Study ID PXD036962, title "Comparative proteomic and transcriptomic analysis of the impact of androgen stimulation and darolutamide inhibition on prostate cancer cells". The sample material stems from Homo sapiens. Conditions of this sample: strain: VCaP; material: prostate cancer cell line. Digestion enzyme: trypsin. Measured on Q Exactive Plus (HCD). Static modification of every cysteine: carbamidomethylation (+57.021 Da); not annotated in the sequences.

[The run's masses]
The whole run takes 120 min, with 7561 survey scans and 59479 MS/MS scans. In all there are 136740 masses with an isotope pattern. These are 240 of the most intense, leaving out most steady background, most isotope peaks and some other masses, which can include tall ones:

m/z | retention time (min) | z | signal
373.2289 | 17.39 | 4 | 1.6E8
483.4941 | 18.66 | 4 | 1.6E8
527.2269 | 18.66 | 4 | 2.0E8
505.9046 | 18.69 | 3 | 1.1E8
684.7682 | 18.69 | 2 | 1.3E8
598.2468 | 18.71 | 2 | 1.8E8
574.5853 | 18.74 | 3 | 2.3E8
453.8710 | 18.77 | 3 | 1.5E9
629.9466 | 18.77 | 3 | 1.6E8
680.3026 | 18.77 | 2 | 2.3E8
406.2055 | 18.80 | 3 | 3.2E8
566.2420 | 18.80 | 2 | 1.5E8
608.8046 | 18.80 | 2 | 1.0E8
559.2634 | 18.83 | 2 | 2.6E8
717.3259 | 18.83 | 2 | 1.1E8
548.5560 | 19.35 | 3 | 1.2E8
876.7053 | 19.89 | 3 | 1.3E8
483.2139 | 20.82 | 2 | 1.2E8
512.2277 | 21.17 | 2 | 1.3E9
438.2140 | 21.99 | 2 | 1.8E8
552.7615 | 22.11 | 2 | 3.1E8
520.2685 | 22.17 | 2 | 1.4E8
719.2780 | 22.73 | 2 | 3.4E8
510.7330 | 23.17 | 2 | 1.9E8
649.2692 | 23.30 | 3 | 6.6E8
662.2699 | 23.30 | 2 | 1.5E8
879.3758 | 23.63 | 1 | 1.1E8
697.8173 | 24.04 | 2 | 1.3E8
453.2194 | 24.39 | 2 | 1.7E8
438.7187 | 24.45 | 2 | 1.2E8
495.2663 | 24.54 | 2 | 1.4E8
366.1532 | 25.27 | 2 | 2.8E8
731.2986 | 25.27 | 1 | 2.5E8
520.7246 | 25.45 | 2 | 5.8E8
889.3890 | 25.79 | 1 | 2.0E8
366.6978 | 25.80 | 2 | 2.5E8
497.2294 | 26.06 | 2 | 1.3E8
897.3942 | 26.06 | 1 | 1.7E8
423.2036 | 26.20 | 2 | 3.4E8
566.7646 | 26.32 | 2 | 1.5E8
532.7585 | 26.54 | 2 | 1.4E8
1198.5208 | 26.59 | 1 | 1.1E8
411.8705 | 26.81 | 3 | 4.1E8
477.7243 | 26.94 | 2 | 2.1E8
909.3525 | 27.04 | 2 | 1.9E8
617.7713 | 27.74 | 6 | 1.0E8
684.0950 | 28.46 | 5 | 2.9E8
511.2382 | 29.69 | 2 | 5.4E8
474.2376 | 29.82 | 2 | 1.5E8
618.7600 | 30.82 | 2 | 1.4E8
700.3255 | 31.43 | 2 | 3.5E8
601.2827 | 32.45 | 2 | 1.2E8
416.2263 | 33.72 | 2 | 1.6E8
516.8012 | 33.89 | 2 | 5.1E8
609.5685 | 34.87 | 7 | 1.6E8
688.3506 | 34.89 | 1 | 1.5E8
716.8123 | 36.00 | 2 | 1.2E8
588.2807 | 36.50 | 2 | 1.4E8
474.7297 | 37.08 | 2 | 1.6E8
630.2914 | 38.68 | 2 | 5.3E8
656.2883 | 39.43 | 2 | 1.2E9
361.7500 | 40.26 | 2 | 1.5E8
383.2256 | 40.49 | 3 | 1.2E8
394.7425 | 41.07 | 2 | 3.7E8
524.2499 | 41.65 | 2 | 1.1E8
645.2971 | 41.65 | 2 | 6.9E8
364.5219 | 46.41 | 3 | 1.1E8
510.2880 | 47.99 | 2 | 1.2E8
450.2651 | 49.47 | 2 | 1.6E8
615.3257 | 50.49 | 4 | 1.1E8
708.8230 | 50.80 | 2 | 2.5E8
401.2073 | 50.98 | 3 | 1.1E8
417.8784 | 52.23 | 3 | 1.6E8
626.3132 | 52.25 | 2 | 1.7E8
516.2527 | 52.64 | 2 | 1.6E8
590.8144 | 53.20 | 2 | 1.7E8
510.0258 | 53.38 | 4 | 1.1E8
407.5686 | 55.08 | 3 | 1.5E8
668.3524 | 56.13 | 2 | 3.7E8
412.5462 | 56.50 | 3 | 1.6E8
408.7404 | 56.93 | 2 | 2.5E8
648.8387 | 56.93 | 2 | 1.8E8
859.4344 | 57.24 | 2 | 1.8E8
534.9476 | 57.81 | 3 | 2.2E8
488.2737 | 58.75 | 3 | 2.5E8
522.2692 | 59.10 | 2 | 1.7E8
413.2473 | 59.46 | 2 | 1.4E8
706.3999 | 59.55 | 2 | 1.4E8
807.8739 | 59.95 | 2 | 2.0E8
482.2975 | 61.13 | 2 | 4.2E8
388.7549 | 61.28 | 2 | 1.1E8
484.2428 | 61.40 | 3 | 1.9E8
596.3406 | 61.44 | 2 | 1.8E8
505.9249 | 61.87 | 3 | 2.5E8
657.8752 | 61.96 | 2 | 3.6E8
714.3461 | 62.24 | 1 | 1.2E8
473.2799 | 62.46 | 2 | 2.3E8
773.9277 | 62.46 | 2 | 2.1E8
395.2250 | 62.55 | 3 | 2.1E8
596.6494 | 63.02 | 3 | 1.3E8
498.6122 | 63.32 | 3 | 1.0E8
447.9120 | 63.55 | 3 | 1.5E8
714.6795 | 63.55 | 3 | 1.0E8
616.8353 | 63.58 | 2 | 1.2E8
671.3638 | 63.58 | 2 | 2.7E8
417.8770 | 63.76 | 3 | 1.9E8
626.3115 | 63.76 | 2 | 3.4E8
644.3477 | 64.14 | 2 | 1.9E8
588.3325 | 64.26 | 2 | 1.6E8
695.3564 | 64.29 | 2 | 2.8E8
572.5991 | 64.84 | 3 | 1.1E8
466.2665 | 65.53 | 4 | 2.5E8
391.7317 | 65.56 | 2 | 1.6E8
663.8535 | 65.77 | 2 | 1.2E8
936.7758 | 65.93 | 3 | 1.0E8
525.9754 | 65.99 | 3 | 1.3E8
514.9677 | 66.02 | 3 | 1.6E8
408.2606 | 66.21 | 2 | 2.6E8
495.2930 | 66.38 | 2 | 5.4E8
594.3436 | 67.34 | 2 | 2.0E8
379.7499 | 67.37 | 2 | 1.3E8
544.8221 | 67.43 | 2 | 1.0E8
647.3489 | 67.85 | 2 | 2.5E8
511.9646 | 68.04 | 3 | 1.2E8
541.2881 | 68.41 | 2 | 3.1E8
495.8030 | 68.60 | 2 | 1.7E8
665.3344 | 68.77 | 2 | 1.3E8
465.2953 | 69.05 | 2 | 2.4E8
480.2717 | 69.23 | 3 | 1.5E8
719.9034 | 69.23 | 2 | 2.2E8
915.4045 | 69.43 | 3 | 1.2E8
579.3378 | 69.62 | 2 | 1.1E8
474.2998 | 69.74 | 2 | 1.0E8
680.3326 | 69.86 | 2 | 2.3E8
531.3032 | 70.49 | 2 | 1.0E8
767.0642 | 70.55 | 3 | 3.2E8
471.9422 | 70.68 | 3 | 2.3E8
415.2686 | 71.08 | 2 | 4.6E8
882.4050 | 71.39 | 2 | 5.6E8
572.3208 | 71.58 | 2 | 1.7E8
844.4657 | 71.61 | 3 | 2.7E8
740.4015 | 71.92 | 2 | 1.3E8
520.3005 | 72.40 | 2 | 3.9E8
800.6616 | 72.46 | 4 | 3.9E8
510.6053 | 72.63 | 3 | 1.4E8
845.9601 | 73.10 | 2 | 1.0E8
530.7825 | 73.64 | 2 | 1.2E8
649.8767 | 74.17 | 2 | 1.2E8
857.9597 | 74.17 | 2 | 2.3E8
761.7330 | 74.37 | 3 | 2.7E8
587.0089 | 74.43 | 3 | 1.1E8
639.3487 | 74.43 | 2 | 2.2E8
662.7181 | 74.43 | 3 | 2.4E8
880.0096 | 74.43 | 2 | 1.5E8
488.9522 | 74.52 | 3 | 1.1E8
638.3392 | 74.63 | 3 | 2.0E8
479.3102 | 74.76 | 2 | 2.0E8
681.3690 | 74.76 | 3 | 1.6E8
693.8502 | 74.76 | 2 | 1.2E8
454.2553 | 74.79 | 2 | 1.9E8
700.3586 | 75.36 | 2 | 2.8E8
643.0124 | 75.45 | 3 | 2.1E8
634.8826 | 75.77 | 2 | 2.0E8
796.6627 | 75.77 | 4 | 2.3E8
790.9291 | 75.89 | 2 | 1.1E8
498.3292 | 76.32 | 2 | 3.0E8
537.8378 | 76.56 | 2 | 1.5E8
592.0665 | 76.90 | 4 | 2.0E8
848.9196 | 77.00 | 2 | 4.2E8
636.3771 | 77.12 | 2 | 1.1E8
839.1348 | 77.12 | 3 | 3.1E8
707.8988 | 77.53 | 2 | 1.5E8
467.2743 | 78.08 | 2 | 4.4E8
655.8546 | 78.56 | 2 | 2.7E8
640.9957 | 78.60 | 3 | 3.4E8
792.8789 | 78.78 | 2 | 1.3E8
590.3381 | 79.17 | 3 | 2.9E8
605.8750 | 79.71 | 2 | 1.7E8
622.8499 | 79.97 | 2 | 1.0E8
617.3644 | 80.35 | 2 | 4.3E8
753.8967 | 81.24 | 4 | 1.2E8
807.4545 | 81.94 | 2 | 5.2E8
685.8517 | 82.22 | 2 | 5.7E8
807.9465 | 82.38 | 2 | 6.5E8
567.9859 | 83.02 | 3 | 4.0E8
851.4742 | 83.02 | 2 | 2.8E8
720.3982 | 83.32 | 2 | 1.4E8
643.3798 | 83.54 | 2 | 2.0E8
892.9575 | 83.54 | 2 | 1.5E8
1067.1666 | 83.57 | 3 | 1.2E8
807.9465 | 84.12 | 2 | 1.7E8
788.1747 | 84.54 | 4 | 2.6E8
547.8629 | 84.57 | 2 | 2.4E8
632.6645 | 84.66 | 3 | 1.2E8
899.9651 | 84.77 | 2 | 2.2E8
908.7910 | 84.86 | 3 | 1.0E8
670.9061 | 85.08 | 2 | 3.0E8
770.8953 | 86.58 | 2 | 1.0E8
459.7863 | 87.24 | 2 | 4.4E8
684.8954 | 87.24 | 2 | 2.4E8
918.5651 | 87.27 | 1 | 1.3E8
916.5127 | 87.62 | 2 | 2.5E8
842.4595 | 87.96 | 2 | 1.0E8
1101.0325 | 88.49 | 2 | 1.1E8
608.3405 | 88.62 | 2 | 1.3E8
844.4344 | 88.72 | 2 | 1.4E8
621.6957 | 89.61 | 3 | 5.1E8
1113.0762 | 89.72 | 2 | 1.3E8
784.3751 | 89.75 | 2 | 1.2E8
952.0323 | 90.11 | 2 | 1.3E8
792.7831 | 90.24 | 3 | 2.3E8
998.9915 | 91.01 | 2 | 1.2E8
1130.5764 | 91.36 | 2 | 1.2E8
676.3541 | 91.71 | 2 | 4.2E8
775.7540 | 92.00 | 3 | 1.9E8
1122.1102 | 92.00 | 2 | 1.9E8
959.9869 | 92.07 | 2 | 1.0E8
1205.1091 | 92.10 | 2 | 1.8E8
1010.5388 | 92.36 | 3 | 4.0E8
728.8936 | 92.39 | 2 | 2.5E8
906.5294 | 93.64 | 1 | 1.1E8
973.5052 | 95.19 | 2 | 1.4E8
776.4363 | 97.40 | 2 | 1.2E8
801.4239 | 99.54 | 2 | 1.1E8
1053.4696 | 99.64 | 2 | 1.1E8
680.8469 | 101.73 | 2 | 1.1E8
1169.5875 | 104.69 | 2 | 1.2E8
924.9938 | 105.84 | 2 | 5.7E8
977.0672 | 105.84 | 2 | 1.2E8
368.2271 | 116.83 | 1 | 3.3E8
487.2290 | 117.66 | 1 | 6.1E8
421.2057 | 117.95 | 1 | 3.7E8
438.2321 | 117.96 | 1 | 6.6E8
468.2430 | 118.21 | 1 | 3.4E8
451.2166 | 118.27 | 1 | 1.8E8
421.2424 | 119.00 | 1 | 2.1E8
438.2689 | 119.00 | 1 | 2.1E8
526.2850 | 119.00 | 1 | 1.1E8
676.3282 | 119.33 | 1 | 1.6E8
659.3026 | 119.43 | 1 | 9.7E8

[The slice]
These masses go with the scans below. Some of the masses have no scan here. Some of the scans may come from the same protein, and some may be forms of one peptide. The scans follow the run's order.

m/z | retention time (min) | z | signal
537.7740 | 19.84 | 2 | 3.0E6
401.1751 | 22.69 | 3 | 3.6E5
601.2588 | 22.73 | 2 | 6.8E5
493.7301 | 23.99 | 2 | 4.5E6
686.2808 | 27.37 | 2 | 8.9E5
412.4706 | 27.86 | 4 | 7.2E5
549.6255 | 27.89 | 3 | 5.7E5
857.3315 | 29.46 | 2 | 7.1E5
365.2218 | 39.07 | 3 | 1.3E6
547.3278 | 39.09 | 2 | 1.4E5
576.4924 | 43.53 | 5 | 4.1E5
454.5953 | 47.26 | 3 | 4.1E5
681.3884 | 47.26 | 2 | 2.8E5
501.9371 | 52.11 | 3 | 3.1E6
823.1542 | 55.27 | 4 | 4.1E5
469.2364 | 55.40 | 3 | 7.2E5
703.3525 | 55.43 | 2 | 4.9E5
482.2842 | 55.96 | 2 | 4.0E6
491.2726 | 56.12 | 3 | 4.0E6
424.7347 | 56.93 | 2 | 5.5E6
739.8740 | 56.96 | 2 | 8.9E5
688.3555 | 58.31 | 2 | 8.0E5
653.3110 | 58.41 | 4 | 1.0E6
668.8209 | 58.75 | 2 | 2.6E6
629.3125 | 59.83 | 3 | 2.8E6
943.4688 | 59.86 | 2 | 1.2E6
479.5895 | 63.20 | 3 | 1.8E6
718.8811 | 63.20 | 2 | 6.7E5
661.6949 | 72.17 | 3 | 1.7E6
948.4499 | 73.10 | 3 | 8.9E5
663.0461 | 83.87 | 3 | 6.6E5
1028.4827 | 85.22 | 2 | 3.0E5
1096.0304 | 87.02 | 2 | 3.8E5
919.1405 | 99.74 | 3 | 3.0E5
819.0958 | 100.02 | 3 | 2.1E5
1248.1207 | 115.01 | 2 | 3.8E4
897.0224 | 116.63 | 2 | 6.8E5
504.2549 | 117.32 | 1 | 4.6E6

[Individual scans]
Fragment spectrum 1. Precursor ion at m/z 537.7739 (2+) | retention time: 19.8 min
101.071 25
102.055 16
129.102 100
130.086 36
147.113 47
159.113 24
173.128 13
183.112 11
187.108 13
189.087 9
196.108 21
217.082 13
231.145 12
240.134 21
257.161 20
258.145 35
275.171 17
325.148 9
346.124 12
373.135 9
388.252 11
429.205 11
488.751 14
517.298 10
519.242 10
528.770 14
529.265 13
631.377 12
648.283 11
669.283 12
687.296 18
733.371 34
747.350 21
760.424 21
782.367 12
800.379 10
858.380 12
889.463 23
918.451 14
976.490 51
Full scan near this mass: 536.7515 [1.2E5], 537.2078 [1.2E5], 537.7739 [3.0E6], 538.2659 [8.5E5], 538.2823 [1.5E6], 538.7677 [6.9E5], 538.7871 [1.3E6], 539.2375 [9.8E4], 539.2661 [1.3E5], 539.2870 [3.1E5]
Marked peaks: 101.07 is imm. Q; 102.06 is imm. E; 129.10 is a1; 130.09 is y1-NH3; 147.11 is y1; 189.09 is internal SE-CO; 196.11 is b2-H2O; 217.08 is internal SE; 257.16 is y2-H2O; 258.15 is y2-NH3; 275.17 is y2; 325.15 is b3-NH3; 346.12 is internal SEE; 388.25 is y3; 429.21 is b4; 517.30 is y4; 528.77 is prec-H2O^2; 529.27 is prec-NH3^2; 669.28 is b6-H2O; 687.30 is b6; 733.37 is y6; 782.37 is b7-H2O; 800.38 is b7; 918.45 is y8
Possible identities: {"[Formyl]-KGQSEEIQK": "90%"}

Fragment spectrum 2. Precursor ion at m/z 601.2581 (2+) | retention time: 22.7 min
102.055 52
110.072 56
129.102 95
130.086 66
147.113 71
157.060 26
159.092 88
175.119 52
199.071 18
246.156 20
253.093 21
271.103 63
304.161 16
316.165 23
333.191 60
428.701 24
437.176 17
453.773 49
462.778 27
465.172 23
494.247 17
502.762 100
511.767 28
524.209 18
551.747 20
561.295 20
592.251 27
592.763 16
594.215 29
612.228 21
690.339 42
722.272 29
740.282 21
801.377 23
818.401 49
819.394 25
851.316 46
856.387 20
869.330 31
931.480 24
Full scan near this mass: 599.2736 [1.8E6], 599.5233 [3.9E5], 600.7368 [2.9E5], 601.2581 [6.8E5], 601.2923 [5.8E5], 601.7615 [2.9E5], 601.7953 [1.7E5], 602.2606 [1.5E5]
Marked peaks: 102.06 is a1; 110.07 is imm. H; 129.10 is y1-H2O; 130.09 is y1-NH3; 147.11 is y1; 159.09 is imm. W; 199.07 is b2-H2O; 316.17 is y2-NH3; 333.19 is y2; 428.70 is y6^2; 465.17 is b4-H2O; 524.21 is internal EHEQ; 592.25 is prec-H2O^2; 594.22 is b5-H2O; 612.23 is b5; 722.27 is b6-H2O; 740.28 is b6; 851.32 is b7-H2O; 856.39 is y6; 869.33 is b7
Possible identities: {"ESEHEQEWK": "99%"}

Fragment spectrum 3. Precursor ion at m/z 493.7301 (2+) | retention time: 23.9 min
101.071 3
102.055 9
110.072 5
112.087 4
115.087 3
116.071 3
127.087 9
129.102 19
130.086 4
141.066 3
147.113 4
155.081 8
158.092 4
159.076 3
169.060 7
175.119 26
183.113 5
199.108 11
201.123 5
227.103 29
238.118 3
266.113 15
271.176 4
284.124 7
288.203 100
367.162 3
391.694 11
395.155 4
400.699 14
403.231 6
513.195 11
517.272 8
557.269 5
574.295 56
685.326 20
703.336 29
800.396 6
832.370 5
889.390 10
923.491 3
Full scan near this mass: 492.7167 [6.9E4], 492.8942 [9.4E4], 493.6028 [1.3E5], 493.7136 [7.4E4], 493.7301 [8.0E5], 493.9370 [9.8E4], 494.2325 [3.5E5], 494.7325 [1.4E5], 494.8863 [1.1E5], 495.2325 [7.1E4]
Marked peaks: 102.06 is a1; 112.09 is imm. R-NH3; 127.09 is internal GP-CO; 155.08 is internal GP; 158.09 is y1-NH3; 159.08 is a2; 169.06 is b2-H2O; 175.12 is y1; 199.11 is internal PE-CO; 227.10 is internal PE; 266.11 is b3-H2O; 271.18 is y2-NH3; 284.12 is b3; 288.20 is y2; 391.69 is y7-H2O^2; 395.16 is b4-H2O; 400.70 is y7^2; 403.23 is y3; 513.20 is internal PEGND; 517.27 is y4; 557.27 is y5-NH3; 574.30 is y5; 685.33 is y6-H2O; 703.34 is y6; 800.40 is y7
Possible identities: {"EGPEGNDIR": "99%"}

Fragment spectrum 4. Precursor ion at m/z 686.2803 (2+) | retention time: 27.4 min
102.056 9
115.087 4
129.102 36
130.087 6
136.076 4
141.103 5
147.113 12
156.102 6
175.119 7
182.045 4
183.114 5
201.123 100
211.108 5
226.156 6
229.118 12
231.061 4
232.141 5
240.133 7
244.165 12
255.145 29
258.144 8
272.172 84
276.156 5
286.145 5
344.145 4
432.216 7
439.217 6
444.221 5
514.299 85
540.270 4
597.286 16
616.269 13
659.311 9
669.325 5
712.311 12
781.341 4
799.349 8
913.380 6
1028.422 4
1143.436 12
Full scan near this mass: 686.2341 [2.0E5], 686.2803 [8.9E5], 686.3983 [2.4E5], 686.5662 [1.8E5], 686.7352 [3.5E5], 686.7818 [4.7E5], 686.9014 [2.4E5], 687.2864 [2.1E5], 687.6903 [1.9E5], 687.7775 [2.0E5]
Marked peaks: 102.06 is imm. E; 129.10 is y1-H2O; 130.09 is y1-NH3; 136.08 is imm. Y; 147.11 is y1; 201.12 is a2; 211.11 is b2-H2O; 229.12 is b2; 258.14 is y2-H2O; 276.16 is y2; 344.15 is b3; 439.22 is y3; 540.27 is y4; 597.29 is y5; 712.31 is y6; 781.34 is y7-H2O; 799.35 is y7; 913.38 is y8; 1028.42 is y9; 1143.44 is y10
Possible identities: {"DIDDNSN[Deamidated]GTYEK": "99%"}

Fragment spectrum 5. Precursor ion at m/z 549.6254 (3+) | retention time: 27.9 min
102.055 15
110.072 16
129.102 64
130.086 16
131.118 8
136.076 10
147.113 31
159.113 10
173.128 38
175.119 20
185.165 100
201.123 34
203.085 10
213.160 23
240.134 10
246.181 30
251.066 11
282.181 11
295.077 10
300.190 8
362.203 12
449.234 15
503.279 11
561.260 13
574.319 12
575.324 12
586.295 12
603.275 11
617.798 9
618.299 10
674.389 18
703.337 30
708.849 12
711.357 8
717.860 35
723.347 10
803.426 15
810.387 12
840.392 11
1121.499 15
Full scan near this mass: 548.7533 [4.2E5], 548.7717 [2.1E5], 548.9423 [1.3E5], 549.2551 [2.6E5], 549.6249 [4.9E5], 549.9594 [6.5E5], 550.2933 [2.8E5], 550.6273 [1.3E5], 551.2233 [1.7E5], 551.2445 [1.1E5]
Marked peaks: 110.07 is imm. H; 129.10 is y1-H2O; 130.09 is y1-NH3; 147.11 is y1; 173.13 is internal SL-CO; 185.17 is a2; 201.12 is internal SL; 213.16 is b2; 282.18 is b3-H2O; 300.19 is b3; 362.20 is y3; 449.23 is y4; 561.26 is y10^2; 586.30 is y5; 617.80 is y11^2; 618.30 is y11^2 M+1; 708.85 is y13-H2O^2; 717.86 is y13^2; 723.35 is y6; 810.39 is y7; 1121.50 is y10
Possible identities: {"IVSLLSSHSHHSSQK": "99%"}

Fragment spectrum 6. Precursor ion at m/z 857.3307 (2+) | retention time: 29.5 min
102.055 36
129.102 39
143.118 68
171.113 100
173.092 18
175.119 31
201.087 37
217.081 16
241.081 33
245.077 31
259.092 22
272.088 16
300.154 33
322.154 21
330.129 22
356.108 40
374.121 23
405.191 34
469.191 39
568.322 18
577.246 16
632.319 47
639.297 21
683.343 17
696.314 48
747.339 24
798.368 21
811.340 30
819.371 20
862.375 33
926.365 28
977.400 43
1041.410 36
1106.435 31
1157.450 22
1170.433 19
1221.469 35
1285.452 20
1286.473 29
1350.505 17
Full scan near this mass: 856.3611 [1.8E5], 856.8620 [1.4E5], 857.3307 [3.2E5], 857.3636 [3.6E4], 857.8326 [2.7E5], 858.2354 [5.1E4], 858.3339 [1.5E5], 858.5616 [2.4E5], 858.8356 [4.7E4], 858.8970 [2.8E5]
Marked peaks: 102.06 is imm. E; 143.12 is a2; 171.11 is b2; 173.09 is internal AE-CO; 175.12 is y1; 201.09 is internal AE; 217.08 is internal ED-CO; 241.08 is internal EE-H2O; 245.08 is internal ED; 259.09 is internal EE; 300.15 is b3; 322.15 is y2; 330.13 is internal AEE; 356.11 is internal EED-H2O; 374.12 is internal EED; 405.19 is y3-CH4SO; 469.19 is y3; 632.32 is y6-CH4SO; 639.30 is y5; 696.31 is y6; 747.34 is y7-CH4SO; 811.34 is y7; 862.38 is y8-CH4SO; 926.37 is y8; 977.40 is y9-CH4SO; 1041.41 is y9; 1106.44 is y10-CH4SO; 1170.43 is y10; 1221.47 is y11-CH4SO; 1285.45 is y11; 1350.51 is y12-CH4SO
Possible identities: {"VAEEDEDDDGGIM[Oxidation]M[Oxidation]R": "99%"}

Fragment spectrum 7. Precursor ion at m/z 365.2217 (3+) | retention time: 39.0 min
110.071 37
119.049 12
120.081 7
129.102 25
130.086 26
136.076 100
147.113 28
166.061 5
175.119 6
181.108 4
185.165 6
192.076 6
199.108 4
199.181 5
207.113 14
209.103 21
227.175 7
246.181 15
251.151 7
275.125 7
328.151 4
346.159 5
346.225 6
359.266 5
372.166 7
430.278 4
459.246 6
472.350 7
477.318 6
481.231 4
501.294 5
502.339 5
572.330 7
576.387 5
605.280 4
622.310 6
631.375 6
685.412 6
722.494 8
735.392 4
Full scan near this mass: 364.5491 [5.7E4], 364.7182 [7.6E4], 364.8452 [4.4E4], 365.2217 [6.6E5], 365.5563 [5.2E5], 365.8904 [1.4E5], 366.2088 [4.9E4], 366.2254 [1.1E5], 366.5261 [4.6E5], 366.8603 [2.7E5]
Marked peaks: 110.07 is imm. H; 129.10 is y1-H2O; 130.09 is y1-NH3; 136.08 is imm. Y; 147.11 is y1; 181.11 is internal AH-CO; 199.18 is internal LL-CO; 207.11 is a2; 209.10 is internal AH; 227.18 is internal LL; 246.18 is y2; 251.15 is internal HL; 275.13 is internal HH; 346.16 is internal AHH; 359.27 is y3; 372.17 is b3; 430.28 is y7^2; 459.25 is internal AHHL; 472.35 is y4; 477.32 is internal HLLL; 501.29 is internal HHLL; 622.31 is b5; 722.49 is y6; 735.39 is b6
Possible identities: {"YAHHLLLVK": "99%"}

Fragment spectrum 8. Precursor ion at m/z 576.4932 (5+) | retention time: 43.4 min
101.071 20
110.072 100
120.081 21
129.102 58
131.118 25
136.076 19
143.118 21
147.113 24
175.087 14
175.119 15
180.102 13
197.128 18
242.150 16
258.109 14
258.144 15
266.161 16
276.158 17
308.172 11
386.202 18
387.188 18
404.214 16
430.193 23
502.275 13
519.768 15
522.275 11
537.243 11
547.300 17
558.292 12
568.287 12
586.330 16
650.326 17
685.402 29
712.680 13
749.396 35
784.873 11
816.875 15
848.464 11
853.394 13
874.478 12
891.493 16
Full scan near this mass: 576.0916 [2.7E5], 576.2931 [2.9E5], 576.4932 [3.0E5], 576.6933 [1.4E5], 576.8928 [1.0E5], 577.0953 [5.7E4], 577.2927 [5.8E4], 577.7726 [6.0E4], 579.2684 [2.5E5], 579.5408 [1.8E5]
Marked peaks: 101.07 is imm. Q; 110.07 is imm. H; 136.08 is imm. Y; 175.12 is y1; 242.15 is b2; 308.17 is internal GLH; 387.19 is internal ALSD; 537.24 is y4; 568.29 is internal PVYHA; 586.33 is y5-CH4SO; 650.33 is y5; 685.40 is y6-CH4SO; 749.40 is y6; 784.87 is y14-CH4SO^2; 816.88 is y14^2; 848.46 is y7
Possible identities: {"LQGLHKPVYHALSDCGDHVVIM[Oxidation]NTR via the M+2 peak": "90%"}

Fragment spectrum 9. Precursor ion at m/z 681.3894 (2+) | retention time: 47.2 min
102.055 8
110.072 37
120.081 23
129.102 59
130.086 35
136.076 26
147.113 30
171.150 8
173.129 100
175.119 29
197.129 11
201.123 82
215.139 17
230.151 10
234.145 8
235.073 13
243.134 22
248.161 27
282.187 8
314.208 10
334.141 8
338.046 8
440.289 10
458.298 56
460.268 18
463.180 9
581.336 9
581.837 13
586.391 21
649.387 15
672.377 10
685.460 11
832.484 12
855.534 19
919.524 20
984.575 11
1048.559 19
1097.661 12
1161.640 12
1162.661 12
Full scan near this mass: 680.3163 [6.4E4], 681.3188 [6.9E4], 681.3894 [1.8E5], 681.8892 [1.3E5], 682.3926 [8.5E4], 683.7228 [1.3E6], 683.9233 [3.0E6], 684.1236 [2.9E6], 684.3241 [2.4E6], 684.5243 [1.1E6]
Marked peaks: 102.06 is imm. E; 129.10 is y1-H2O; 130.09 is y1-NH3; 147.11 is y1; 173.13 is a2; 197.13 is internal LT-H2O; 201.12 is b2; 215.14 is internal LT; 230.15 is y2-H2O; 235.07 is internal SM[Oxidation]; 243.13 is internal LE; 248.16 is y2; 314.21 is b3; 334.14 is internal SM[Oxidation]V; 440.29 is y4-H2O; 458.30 is y4; 460.27 is y8^2; 581.34 is y10^2; 581.84 is y10^2 M+1; 586.39 is y5; 649.39 is prec-CH4SO^2; 672.38 is prec-H2O^2; 685.46 is y6; 832.48 is y7; 855.53 is y8-CH4SO; 919.52 is y8; 984.58 is y9-CH4SO; 1048.56 is y9; 1097.66 is y10-CH4SO; 1161.64 is y10
Possible identities: {"SILESM[Oxidation]VKPLTK": "99%"}

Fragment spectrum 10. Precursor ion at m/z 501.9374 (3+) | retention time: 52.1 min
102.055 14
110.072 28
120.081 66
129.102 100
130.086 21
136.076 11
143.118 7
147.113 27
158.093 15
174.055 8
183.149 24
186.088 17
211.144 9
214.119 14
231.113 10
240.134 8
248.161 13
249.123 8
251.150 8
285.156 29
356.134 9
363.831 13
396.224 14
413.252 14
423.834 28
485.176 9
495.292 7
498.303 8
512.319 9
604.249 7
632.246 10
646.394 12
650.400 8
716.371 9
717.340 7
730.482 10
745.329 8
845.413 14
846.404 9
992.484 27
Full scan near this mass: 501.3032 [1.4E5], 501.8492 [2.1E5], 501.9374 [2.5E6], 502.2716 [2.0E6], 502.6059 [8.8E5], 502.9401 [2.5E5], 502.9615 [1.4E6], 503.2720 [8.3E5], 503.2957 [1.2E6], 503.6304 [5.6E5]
Marked peaks: 102.06 is imm. E; 110.07 is imm. H; 120.08 is imm. F; 129.10 is y1-H2O; 130.09 is y1-NH3; 147.11 is y1; 211.14 is b2-NH3; 248.16 is y2; 285.16 is internal VNA; 396.22 is b4-NH3; 413.25 is b4; 485.18 is internal EW[Dioxidation]H; 495.29 is b5-NH3; 498.30 is y4; 512.32 is b5; 632.25 is internal FEW[Dioxidation]H; 716.37 is y5; 845.41 is y6; 992.48 is y7
Possible identities: {"KVNAVFEW[Dioxidation]HITK": "90%"}

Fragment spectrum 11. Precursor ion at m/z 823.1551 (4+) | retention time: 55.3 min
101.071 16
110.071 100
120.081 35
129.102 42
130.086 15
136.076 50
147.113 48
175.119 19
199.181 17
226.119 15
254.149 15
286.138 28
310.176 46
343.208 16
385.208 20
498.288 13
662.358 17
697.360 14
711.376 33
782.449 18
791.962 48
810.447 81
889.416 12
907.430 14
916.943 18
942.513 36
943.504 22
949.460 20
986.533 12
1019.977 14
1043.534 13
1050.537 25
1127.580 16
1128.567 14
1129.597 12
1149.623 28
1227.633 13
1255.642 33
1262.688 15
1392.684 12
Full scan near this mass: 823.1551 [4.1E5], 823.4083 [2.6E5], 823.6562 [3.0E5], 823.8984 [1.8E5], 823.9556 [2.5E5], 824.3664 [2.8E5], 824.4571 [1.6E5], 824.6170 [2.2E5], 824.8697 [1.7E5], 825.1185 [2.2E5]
Marked peaks: 101.07 is imm. Q; 110.07 is imm. H; 120.08 is imm. F; 129.10 is y1-H2O; 130.09 is y1-NH3; 136.08 is imm. Y; 147.11 is y1; 226.12 is internal PQ; 254.15 is internal VPG; 310.18 is y2; 343.21 is b3; 711.38 is b7; 782.45 is a8; 810.45 is b8; 907.43 is y24^3; 942.51 is y7; 1127.58 is b11; 1255.64 is b12; 1392.68 is b13
Possible identities: {"VSRPEAAVPGYQHPSEAM[Oxidation]NAHTPQFFIYK via the M+1 peak": "85%", "none of these": "15%"}

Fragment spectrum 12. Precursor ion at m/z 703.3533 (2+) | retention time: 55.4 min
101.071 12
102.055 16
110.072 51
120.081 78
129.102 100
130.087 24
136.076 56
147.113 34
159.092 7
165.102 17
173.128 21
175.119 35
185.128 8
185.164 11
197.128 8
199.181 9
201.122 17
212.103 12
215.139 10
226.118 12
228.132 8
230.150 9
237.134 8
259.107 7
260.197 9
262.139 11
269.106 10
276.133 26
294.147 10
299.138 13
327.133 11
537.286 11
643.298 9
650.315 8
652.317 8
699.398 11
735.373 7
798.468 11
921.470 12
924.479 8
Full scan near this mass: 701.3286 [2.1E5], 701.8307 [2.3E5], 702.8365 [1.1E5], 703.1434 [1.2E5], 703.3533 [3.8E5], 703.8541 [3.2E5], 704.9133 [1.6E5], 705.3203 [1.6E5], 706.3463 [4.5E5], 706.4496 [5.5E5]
Marked peaks: 101.07 is imm. Q; 102.06 is imm. E; 110.07 is imm. H; 120.08 is imm. F; 129.10 is y1-H2O; 130.09 is y1-NH3; 147.11 is y1; 230.15 is y2-CH4SO; 259.11 is b2-NH3; 276.13 is b2; 294.15 is y2; 643.30 is b5; 650.32 is y5; 699.40 is y6-CH4SO; 798.47 is y7-CH4SO
Possible identities: {"FQMHVLLNEM[Oxidation]K": "99%"}

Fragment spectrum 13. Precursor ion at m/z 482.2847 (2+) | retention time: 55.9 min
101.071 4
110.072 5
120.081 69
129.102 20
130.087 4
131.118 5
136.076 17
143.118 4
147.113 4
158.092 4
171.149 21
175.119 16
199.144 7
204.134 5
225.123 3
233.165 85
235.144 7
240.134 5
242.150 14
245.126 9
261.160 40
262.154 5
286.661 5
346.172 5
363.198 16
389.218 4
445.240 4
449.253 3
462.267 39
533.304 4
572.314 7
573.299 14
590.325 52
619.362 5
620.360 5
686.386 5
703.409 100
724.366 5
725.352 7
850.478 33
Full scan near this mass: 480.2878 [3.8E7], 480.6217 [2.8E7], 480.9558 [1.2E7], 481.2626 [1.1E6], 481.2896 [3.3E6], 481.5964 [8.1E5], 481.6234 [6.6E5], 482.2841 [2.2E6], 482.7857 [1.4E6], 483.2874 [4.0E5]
Marked peaks: 101.07 is imm. Q; 120.08 is imm. F; 158.09 is y1-NH3; 175.12 is y1; 233.17 is a2; 242.15 is internal LQ; 245.13 is y2-NH3; 261.16 is b2; 262.15 is y2; 286.66 is y5-H2O^2; 346.17 is y3-NH3; 363.20 is y3; 389.22 is internal FLQ; 445.24 is y4-NH3; 462.27 is y4; 572.31 is y5-H2O; 573.30 is y5-NH3; 590.33 is y5; 686.39 is y6-NH3; 703.41 is y6; 850.48 is y7
Possible identities: {"IFLQVTSR": "99%"}

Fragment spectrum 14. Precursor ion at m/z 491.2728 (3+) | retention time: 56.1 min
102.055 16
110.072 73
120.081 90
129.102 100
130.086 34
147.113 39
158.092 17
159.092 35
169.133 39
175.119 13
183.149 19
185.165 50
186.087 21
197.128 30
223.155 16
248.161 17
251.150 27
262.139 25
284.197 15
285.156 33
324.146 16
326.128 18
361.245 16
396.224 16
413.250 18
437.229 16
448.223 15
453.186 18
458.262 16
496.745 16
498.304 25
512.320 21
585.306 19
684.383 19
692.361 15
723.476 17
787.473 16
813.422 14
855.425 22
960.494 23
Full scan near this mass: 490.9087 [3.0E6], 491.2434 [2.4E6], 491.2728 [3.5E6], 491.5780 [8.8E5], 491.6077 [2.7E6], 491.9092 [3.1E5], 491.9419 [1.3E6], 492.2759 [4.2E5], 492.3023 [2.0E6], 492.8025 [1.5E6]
Against scan 10, this peptide measures about 31.99 Da lighter. Recurring here: scan 10's b4, b5, y1, y2 and y4. Moved by the same mass: scan 10's y5 to 684.38, y6 to 813.42, y7 to 960.49.
Marked peaks: 102.06 is imm. E; 110.07 is imm. H; 120.08 is imm. F; 129.10 is y1-H2O; 130.09 is y1-NH3; 147.11 is y1; 158.09 is internal NA-CO; 159.09 is imm. W; 186.09 is internal NA; 223.16 is internal HI-CO; 248.16 is y2; 251.15 is internal HI; 285.16 is internal VNA; 324.15 is internal WH; 361.25 is y3; 396.22 is b4-NH3; 413.25 is b4; 437.23 is internal WHI; 453.19 is internal EWH; 498.30 is y4; 512.32 is b5; 684.38 is y5; 813.42 is y6; 960.49 is y7
Possible identities: {"KVNAVFEWHITK": "99%"}

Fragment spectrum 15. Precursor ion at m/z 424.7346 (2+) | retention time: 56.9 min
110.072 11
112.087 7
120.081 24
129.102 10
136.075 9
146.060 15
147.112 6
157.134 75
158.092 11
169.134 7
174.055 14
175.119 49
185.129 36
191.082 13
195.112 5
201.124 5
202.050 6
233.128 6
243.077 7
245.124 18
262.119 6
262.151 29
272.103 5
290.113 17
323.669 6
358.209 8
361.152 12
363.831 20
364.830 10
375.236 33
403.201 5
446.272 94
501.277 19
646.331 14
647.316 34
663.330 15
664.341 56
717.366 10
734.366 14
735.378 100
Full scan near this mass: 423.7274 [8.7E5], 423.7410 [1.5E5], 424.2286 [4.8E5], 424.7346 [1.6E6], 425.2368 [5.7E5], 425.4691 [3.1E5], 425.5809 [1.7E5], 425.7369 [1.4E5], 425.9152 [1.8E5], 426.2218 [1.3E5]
Marked peaks: 112.09 is imm. R-NH3; 157.13 is a2; 158.09 is y1-NH3; 175.12 is y1; 185.13 is b2; 201.12 is internal SI; 323.67 is y6-H2O^2; 358.21 is y3-NH3; 361.15 is internal AAM[Oxidation]A; 375.24 is y3; 403.20 is b4; 446.27 is y4; 646.33 is y6-H2O; 647.32 is y6-NH3; 664.34 is y6; 717.37 is y7-H2O; 735.38 is y7
Possible identities: {"LAAM[Oxidation]ASIR": "99%"}

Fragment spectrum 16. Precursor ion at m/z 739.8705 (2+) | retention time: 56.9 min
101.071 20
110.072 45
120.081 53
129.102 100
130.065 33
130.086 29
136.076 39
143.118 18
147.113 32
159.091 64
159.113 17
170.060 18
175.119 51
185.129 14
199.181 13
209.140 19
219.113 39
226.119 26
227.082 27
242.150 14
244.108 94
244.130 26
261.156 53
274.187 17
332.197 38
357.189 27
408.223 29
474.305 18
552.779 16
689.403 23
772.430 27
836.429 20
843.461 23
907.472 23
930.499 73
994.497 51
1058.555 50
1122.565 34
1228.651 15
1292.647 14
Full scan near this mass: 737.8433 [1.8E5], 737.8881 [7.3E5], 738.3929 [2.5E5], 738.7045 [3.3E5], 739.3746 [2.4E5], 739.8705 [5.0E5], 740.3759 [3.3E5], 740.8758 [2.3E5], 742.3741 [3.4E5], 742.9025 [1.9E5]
Marked peaks: 101.07 is imm. Q; 159.09 is imm. W; 175.12 is y1; 244.11 is b2; 274.19 is y2; 357.19 is b3; 474.31 is y4; 552.78 is y10-H2O^2; 689.40 is y6; 772.43 is y7-CH4SO; 836.43 is y7; 907.47 is y8; 930.50 is y9-CH4SO; 994.50 is y9; 1058.56 is y10-CH4SO; 1122.57 is y10; 1292.65 is y12
Possible identities: {"WGIQSAM[Oxidation]NTSIVR": "90%"}

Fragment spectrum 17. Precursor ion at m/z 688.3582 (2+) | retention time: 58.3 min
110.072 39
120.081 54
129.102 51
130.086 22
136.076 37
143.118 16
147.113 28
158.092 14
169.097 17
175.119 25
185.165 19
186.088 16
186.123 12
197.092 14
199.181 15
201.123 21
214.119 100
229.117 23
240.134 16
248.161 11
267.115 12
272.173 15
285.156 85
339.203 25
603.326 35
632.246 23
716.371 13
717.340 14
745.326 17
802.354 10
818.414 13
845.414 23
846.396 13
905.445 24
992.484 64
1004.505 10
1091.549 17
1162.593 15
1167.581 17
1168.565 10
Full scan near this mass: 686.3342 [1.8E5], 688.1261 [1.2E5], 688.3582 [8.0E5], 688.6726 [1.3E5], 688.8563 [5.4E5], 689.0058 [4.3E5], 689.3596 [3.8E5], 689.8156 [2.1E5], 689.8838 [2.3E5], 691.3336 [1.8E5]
Compared with scan 10, the neutral mass is about 128.09 Da lighter. Recurring here: that scan's y1, y2, y5, y6 and y7. Shifted by that mass: that scan's b4 to 285.16 (b3 here).
Marked peaks: 110.07 is imm. H; 120.08 is imm. F; 129.10 is y1-H2O; 130.09 is y1-NH3; 147.11 is y1; 158.09 is internal NA-CO; 186.09 is internal NA; 186.12 is a2; 197.09 is b2-NH3; 214.12 is b2; 248.16 is y2; 285.16 is b3; 632.25 is internal FEW[Dioxidation]H; 716.37 is y5; 845.41 is y6; 992.48 is y7; 1091.55 is y8; 1162.59 is y9
Possible identities: {"VNAVFEW[Dioxidation]HITK": "85%", "none of these": "15%"}

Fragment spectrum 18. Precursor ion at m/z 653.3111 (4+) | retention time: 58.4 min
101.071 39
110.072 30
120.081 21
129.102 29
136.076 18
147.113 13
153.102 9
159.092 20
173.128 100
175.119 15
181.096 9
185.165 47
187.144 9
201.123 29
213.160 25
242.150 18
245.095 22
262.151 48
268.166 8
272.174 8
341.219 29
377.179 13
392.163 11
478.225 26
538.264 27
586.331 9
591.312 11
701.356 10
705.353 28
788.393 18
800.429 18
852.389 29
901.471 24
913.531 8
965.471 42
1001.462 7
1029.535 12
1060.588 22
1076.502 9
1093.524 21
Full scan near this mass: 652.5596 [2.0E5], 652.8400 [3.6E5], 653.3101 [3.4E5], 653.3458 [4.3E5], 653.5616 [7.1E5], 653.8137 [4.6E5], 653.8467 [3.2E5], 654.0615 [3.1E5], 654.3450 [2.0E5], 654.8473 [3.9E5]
Marked peaks: 110.07 is imm. H; 129.10 is y1-H2O; 136.08 is imm. Y; 147.11 is y1; 159.09 is imm. W; 173.13 is a2; 201.12 is b2; 242.15 is internal AAV; 1001.46 is y9-CH4SO
Possible identities: {"TVATLWDGHAAVWHGYEVHGM[Oxidation]EK": "60%", "none of these": "40%"}
Another precursor seems to contribute: VLQLM[Oxidation]NLTDSR (2+), giving 175.12 is y1; 213.16 is b2; 262.15 is y2; 341.22 is b3; 377.18 is y3; 478.23 is y4; 591.31 is y5; 705.35 is y6; 852.39 is y7; 965.47 is y8; 1093.52 is y9

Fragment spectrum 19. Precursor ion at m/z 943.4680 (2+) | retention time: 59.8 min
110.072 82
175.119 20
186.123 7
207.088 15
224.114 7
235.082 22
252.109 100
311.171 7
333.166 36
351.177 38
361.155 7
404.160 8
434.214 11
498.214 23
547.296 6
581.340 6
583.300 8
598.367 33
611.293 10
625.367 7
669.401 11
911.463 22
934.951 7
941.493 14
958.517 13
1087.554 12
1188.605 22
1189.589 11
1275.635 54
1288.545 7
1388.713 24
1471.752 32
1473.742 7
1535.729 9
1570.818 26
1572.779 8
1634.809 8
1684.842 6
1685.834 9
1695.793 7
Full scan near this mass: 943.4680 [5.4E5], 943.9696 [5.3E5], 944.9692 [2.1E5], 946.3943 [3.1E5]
Marked peaks: 110.07 is imm. H; 175.12 is y1; 224.11 is a2; 235.08 is b2-NH3; 252.11 is b2; 311.17 is internal PNV; 333.17 is b3-H2O; 351.18 is b3; 361.16 is internal NVM[Oxidation]; 434.21 is b4-CH4SO; 498.21 is b4; 547.30 is b5-CH4SO; 581.34 is y5-NH3; 583.30 is a5; 598.37 is y5; 611.29 is b5; 669.40 is y6; 911.46 is prec-CH4SO^2; 934.95 is prec-NH3^2; 941.49 is y8-NH3; 958.52 is y8; 1087.55 is y9; 1188.61 is y10; 1275.64 is y11; 1288.55 is b11; 1388.71 is y12; 1471.75 is y13-CH4SO; 1535.73 is y13; 1570.82 is y14-CH4SO; 1634.81 is y14
Possible identities: {"HNVM[Oxidation]ISTEW[Dioxidation]AAPNVLR": "85%", "none of these": "15%"}

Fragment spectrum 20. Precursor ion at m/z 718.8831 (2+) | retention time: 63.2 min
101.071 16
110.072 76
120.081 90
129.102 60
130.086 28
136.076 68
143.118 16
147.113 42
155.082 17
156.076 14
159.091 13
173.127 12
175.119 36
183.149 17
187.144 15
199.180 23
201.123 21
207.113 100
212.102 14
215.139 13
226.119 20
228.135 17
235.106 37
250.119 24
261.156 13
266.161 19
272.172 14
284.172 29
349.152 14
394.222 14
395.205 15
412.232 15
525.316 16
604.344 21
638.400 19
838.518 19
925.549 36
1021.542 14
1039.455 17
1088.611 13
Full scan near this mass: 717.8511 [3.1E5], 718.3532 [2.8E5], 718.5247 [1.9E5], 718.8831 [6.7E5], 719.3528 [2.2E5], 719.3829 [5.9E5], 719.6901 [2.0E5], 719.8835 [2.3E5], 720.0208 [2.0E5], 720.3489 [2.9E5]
Marked peaks: 101.07 is imm. Q; 110.07 is imm. H; 120.08 is imm. F; 129.10 is y1-H2O; 130.09 is y1-NH3; 136.08 is imm. Y; 147.11 is y1; 173.13 is internal SL-CO; 201.12 is internal SL; 207.11 is a2; 235.11 is b2; 266.16 is y2-H2O; 284.17 is y2; 349.15 is b3; 394.22 is y3-H2O; 395.21 is y3-NH3; 412.23 is y3; 525.32 is y4; 638.40 is y5; 838.52 is y7; 925.55 is y8; 1088.61 is y9
Possible identities: {"SFNYSSLLIQHK": "99%"}

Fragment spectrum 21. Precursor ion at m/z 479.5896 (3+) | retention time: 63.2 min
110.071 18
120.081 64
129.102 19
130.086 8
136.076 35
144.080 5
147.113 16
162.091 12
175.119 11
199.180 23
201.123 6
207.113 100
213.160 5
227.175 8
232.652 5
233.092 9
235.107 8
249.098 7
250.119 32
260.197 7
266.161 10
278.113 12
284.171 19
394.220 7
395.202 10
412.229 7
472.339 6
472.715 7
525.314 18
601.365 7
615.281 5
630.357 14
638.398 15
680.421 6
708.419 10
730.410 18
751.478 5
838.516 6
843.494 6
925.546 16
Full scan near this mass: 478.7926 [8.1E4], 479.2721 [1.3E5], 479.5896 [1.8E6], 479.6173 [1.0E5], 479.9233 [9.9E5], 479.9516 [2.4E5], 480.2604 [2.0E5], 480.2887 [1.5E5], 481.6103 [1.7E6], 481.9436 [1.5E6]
Same neutral mass as scan 20, at another charge and at about the same time. Shared peaks include scan 20's b2, y1, y2, y3, y4, y5, y7 and y8.
Marked peaks: 110.07 is imm. H; 120.08 is imm. F; 129.10 is y1-H2O; 130.09 is y1-NH3; 136.08 is imm. Y; 147.11 is y1; 199.18 is internal LL-CO; 201.12 is internal SL; 207.11 is a2; 227.18 is internal LL; 235.11 is b2; 250.12 is internal NY-CO; 266.16 is y2-H2O; 278.11 is internal NY; 284.17 is y2; 394.22 is y3-H2O; 395.20 is y3-NH3; 412.23 is y3; 525.31 is y4; 638.40 is y5; 751.48 is y6; 838.52 is y7; 925.55 is y8
Possible identities: {"SFNYSSLLIQHK": "99%"}

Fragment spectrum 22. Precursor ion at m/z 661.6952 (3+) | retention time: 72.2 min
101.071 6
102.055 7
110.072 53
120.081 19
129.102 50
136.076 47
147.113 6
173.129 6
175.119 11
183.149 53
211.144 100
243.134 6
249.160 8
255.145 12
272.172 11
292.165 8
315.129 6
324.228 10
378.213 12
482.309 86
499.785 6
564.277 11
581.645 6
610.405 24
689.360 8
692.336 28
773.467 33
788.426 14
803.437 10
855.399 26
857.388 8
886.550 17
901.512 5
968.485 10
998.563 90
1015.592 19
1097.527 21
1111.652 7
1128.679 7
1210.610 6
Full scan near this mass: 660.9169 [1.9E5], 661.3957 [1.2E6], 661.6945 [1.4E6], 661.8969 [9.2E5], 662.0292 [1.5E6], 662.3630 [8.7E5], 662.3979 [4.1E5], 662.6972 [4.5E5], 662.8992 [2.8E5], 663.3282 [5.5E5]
Marked peaks: 101.07 is imm. Q; 102.06 is imm. E; 110.07 is imm. H; 136.08 is imm. Y; 175.12 is y1; 183.15 is internal PL-CO; 211.14 is internal PL; 243.13 is internal LE; 255.15 is y2-NH3; 272.17 is y2; 292.17 is internal YK; 315.13 is internal GEQ; 378.21 is b3; 482.31 is y4; 499.79 is y8-NH3^2; 564.28 is b5; 581.65 is y14^3; 610.41 is y5; 692.34 is b6; 773.47 is y6; 803.44 is y13^2; 855.40 is b7; 886.55 is y7; 968.49 is b8; 998.56 is y8-NH3; 1015.59 is y8; 1097.53 is b9; 1111.65 is y9-NH3; 1128.68 is y9; 1210.61 is b10
Possible identities: {"[Formyl]-VLHGEQYLELYKPLPR": "80%", "none of these": "20%"}

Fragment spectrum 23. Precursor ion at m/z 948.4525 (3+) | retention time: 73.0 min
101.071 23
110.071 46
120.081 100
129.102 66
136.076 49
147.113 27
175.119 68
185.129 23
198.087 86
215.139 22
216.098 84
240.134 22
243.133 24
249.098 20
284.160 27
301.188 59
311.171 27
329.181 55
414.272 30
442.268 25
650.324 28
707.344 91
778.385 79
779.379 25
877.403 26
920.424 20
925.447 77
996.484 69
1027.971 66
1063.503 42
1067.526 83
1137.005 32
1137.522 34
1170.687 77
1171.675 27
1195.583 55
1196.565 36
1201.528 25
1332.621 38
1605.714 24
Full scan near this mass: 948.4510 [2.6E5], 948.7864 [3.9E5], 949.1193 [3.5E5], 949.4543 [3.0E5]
Marked peaks: 101.07 is imm. Q; 110.07 is imm. H; 120.08 is imm. F; 136.08 is imm. Y; 175.12 is y1; 185.13 is internal AL; 198.09 is b3-H2O; 215.14 is internal LE-CO; 216.10 is b3; 243.13 is internal LE; 301.19 is a4; 311.17 is b4-H2O; 329.18 is b4; 414.27 is a5; 442.27 is b5; 650.32 is y6; 707.34 is y7; 778.39 is y8; 920.42 is y18^2; 925.45 is y9; 996.48 is y10; 1027.97 is y21^2; 1063.50 is y22^2; 1067.53 is y11; 1137.01 is y23^2; 1137.52 is b24-NH3^2; 1195.58 is y12; 1201.53 is y24^2; 1332.62 is y13; 1605.71 is y16
Possible identities: {"GSALLEFAGGTSFGSEHQAAFAGPSGAYR": "99%"}

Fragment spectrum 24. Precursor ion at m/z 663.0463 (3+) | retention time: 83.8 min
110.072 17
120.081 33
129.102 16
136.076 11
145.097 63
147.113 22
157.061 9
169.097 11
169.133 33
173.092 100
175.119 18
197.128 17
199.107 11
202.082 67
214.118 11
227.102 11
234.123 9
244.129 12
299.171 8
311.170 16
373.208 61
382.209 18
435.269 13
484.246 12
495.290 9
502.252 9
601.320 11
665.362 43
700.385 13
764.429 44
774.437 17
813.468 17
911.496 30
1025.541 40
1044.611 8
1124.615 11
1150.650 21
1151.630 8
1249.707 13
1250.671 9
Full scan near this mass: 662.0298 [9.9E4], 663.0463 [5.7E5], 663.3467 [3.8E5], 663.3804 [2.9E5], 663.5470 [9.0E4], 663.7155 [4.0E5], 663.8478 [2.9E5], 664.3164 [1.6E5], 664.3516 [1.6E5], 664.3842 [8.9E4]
Marked peaks: 110.07 is imm. H; 129.10 is y1-H2O; 145.10 is a2; 147.11 is y1; 169.10 is internal AP; 169.13 is internal PV-CO; 173.09 is b2; 197.13 is internal PV; 199.11 is internal EP-CO; 214.12 is internal VN; 227.10 is internal EP; 244.13 is b3; 299.17 is internal NAL; 311.17 is internal PVN; 373.21 is y3; 382.21 is internal APVN; 484.25 is y4-H2O; 495.29 is internal PVNAL; 502.25 is y4; 601.32 is y5; 700.39 is y6; 774.44 is y14^2; 813.47 is y7; 1150.65 is y10; 1249.71 is y11
Possible identities: {"TAAPVNALVSHLLVVEPEK": "99%"}

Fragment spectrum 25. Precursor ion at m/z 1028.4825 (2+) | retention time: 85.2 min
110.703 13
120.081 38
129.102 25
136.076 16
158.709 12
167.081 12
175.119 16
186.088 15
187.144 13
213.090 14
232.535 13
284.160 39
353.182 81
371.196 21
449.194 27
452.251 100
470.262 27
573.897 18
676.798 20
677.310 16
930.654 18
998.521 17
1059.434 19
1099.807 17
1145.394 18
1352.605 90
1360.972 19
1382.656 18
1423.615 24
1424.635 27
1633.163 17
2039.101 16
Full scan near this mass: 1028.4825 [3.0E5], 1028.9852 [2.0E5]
Marked peaks: 120.08 is imm. F; 136.08 is imm. Y; 167.08 is b2-H2O; 175.12 is y1; 284.16 is b3; 353.18 is b4-H2O; 371.20 is b4; 449.19 is y3; 452.25 is b5-H2O; 470.26 is b5; 676.80 is y12^2; 1059.43 is y9; 1352.61 is y12
Possible identities: {"[Acetyl]-AAVSVYAPPVGGFSFDNCR": "90%"}

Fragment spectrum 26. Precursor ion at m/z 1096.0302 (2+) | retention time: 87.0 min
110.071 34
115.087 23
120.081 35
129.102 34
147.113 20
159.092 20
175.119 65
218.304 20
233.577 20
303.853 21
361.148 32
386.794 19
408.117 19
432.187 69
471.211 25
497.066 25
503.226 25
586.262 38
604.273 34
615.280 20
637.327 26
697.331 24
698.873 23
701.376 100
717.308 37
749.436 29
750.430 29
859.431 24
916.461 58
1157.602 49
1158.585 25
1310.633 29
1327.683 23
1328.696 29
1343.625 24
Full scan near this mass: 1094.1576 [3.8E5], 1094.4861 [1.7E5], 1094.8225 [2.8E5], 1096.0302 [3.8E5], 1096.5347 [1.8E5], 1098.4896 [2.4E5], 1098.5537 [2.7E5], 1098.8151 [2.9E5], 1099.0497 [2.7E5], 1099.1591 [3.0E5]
Marked peaks: none made
Possible identities: not identified

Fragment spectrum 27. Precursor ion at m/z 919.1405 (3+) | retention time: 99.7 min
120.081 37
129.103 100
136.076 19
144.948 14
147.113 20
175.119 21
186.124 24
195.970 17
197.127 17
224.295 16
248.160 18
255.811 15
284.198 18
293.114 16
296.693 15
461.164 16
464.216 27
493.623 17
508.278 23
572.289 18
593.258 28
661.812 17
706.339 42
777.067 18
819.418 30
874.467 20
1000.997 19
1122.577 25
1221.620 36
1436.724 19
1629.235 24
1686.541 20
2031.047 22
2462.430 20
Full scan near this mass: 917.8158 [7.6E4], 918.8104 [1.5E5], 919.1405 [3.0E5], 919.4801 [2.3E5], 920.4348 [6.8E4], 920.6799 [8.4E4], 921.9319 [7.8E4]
Marked peaks: 129.10 is y1-H2O; 136.08 is imm. Y; 147.11 is y1; 248.16 is y2; 464.22 is b4; 508.28 is y4; 593.26 is b5; 706.34 is b6; 819.42 is b7; 874.47 is y15^2; 1122.58 is y9; 1221.62 is y10; 2031.05 is y18-H2O
Possible identities: {"DGKYELLTSANEVIVEEIKDLM[Oxidation]TK via the M+1 peak": "70%", "DGKYELLTSAN[Deamidated]EVIVEEIKDLM[Oxidation]TK": "15%"}
Either deamidation, or the instrument picked a heavier isotope.

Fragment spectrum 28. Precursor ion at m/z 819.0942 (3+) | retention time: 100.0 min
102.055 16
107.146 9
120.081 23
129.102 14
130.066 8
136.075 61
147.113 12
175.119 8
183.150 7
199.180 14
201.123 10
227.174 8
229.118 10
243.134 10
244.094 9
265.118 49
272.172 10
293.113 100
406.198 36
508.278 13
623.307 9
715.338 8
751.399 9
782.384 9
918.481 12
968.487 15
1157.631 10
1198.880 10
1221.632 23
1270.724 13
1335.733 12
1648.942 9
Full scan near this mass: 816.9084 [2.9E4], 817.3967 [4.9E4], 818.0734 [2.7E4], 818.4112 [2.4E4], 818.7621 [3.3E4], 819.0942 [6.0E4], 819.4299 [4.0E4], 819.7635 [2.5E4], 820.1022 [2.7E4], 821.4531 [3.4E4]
Marked peaks: 102.06 is imm. E; 129.10 is y1-H2O; 136.08 is imm. Y; 147.11 is y1; 199.18 is internal LL-CO; 201.12 is internal EV-CO; 227.17 is internal LL; 229.12 is internal EV; 243.13 is internal EL; 244.09 is internal NE; 265.12 is a2; 293.11 is b2; 406.20 is b3; 508.28 is y4; 623.31 is y5; 751.40 is y6; 968.49 is y17^2; 1157.63 is y10-CH4SO; 1221.63 is y10; 1270.72 is y11-CH4SO
Possible identities: {"YELLTSANEVIVEEIKDLM[Oxidation]TK via the M+1 peak": "90%"}

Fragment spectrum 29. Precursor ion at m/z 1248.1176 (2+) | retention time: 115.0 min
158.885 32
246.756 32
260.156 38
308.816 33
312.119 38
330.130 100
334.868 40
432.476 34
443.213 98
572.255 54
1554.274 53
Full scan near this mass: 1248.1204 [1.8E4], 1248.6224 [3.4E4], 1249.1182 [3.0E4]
Marked peaks: 312.12 is b3-H2O; 330.13 is b3; 443.21 is b4; 572.26 is b5
Possible identities: {"[Formyl]-ETAIELGYLTAEQFDEWVKPK": "40%", "none of these": "60%"}

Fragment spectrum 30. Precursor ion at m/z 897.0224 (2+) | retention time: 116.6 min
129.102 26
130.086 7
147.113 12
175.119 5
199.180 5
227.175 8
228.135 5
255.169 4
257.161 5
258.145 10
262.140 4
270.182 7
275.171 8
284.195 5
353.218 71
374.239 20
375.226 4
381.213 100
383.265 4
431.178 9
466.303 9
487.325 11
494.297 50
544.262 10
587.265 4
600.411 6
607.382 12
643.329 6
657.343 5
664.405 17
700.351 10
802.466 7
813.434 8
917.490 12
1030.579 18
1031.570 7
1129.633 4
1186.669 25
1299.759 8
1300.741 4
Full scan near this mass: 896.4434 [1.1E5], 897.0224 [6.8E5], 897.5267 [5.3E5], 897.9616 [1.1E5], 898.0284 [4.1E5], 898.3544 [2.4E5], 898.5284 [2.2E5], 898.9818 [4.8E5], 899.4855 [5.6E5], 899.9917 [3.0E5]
Marked peaks: 129.10 is y1-H2O; 130.09 is y1-NH3; 147.11 is y1; 199.18 is internal LL-CO; 227.18 is internal LL; 228.14 is internal VQ; 257.16 is y2-H2O; 258.15 is y2-NH3; 270.18 is internal IGV; 275.17 is y2; 284.20 is internal LLG; 353.22 is a4; 374.24 is y3; 381.21 is b4; 383.27 is internal IGVL; 431.18 is internal LDSD; 466.30 is a5; 487.33 is y4; 494.30 is b5; 600.41 is y5; 607.38 is b6; 664.41 is b7; 802.47 is y7; 917.49 is y8; 1030.58 is y9; 1129.63 is y10; 1186.67 is y11; 1299.76 is y12
Possible identities: {"[Gln->pyro-Glu]-QIGVLLGVLDSDIIVQK": "99%"}

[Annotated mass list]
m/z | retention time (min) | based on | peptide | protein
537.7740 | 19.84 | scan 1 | [Formyl]-KGQSEEIQK | RPL24
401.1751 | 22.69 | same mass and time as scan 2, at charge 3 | ESEHEQEWK | KMT2C
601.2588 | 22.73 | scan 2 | ESEHEQEWK | KMT2C
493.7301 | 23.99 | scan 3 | EGPEGNDIR | AMPD2 (or a close relative)
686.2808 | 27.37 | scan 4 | DIDDNSN[Deamidated]GTYEK | KMT2C
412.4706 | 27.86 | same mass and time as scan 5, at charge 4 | IVSLLSSHSHHSSQK | ZNF462
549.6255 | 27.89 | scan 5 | IVSLLSSHSHHSSQK | ZNF462
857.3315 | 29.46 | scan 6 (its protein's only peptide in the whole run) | VAEEDEDDDGGIM[Oxidation]M[Oxidation]R | SLC9A1 (rests on one peptide)
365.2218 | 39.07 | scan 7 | YAHHLLLVK | SIM2
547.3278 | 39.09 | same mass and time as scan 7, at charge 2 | YAHHLLLVK | SIM2
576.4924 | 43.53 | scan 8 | LQGLHKPVYHALSDCGDHVVIM[Oxidation]NTR via the M+2 peak | MRPL13
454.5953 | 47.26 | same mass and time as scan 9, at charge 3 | SILESM[Oxidation]VKPLTK | ZNF462
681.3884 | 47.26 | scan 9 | SILESM[Oxidation]VKPLTK | ZNF462
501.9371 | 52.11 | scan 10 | KVNAVFEW[Dioxidation]HITK | HSD17B4
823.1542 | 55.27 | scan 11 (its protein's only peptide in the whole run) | VSRPEAAVPGYQHPSEAM[Oxidation]NAHTPQFFIYK via the M+1 peak | USP19 (rests on one peptide)
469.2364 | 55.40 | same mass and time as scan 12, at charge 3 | FQMHVLLNEM[Oxidation]K | AMPD2
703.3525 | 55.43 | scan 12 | FQMHVLLNEM[Oxidation]K | AMPD2
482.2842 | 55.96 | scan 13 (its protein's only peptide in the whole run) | IFLQVTSR | TBCC (rests on one peptide)
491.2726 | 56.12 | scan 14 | KVNAVFEWHITK | HSD17B4
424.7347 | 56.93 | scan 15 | LAAM[Oxidation]ASIR | MRPL13
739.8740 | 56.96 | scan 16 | WGIQSAM[Oxidation]NTSIVR | DNAJC11
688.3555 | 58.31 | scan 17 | VNAVFEW[Dioxidation]HITK | HSD17B4
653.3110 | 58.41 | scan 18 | TVATLWDGHAAVWHGYEVHGM[Oxidation]EK (uncertain) | TMEM68, if the peptide is right
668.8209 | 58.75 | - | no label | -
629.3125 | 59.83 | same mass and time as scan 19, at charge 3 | HNVM[Oxidation]ISTEW[Dioxidation]AAPNVLR | SELENBP1
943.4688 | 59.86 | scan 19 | HNVM[Oxidation]ISTEW[Dioxidation]AAPNVLR | SELENBP1
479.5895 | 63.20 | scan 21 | SFNYSSLLIQHK | ZFP62
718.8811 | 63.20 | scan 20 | SFNYSSLLIQHK | ZFP62
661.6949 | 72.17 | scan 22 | [Formyl]-VLHGEQYLELYKPLPR (uncertain) | HSD17B4, if the peptide is right
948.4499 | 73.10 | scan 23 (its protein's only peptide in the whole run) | GSALLEFAGGTSFGSEHQAAFAGPSGAYR | ZNF316 (rests on one peptide)
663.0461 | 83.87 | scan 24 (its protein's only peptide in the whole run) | TAAPVNALVSHLLVVEPEK | ESRRA (rests on one peptide)
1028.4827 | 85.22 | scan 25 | [Acetyl]-AAVSVYAPPVGGFSFDNCR | PSMB7
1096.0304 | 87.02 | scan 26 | no label | -
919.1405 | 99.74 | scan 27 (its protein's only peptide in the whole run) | DGKYELLTSANEVIVEEIKDLM[Oxidation]TK via the M+1 peak (uncertain) | GTF2H3 (rests on one peptide)
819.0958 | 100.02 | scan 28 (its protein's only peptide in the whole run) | YELLTSANEVIVEEIKDLM[Oxidation]TK via the M+1 peak | GTF2H3 (rests on one peptide)
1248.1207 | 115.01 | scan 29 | [Formyl]-ETAIELGYLTAEQFDEWVKPK (only a guess) | FH, if the peptide is right
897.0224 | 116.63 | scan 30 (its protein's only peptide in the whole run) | [Gln->pyro-Glu]-QIGVLLGVLDSDIIVQK | KIAA0319L (rests on one peptide)
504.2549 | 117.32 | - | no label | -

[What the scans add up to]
- Scans 2 and 4: 2 peptides of Histone-lysine N-methyltransferase 2C (KMT2C, Q8NEZ4). These scans cover residues 172-183 and 1744-1752 of its 4911 residues.
- Scans 3 and 12: 2 peptides of AMP deaminase 2 (AMPD2, Q01433). These scans cover residues 332-342 and 769-777 of its 825 residues. 1 of the peptides could also come from a close relative.
- Scans 5 and 9: 2 peptides of Zinc finger protein 462 (ZNF462, Q96JM2). These scans cover residues 227-238 and 2117-2131 of its 2506 residues.
- Scans 8 and 15: 2 peptides of Large ribosomal subunit protein uL13m (MRPL13, Q9BYD1). These scans cover residues 31-63 of its 178 residues.
- Scans 10, 14 and 17: 2 peptides of Peroxisomal multifunctional enzyme type 2 (HSD17B4, P51659). These scans cover residues 645-656 of its 736 residues. Scan 22 may belong here too.
- Scans 27 and 28: 2 peptides of General transcription factor IIH subunit 3 (GTF2H3, Q13889). These scans cover residues 98-121 of its 308 residues.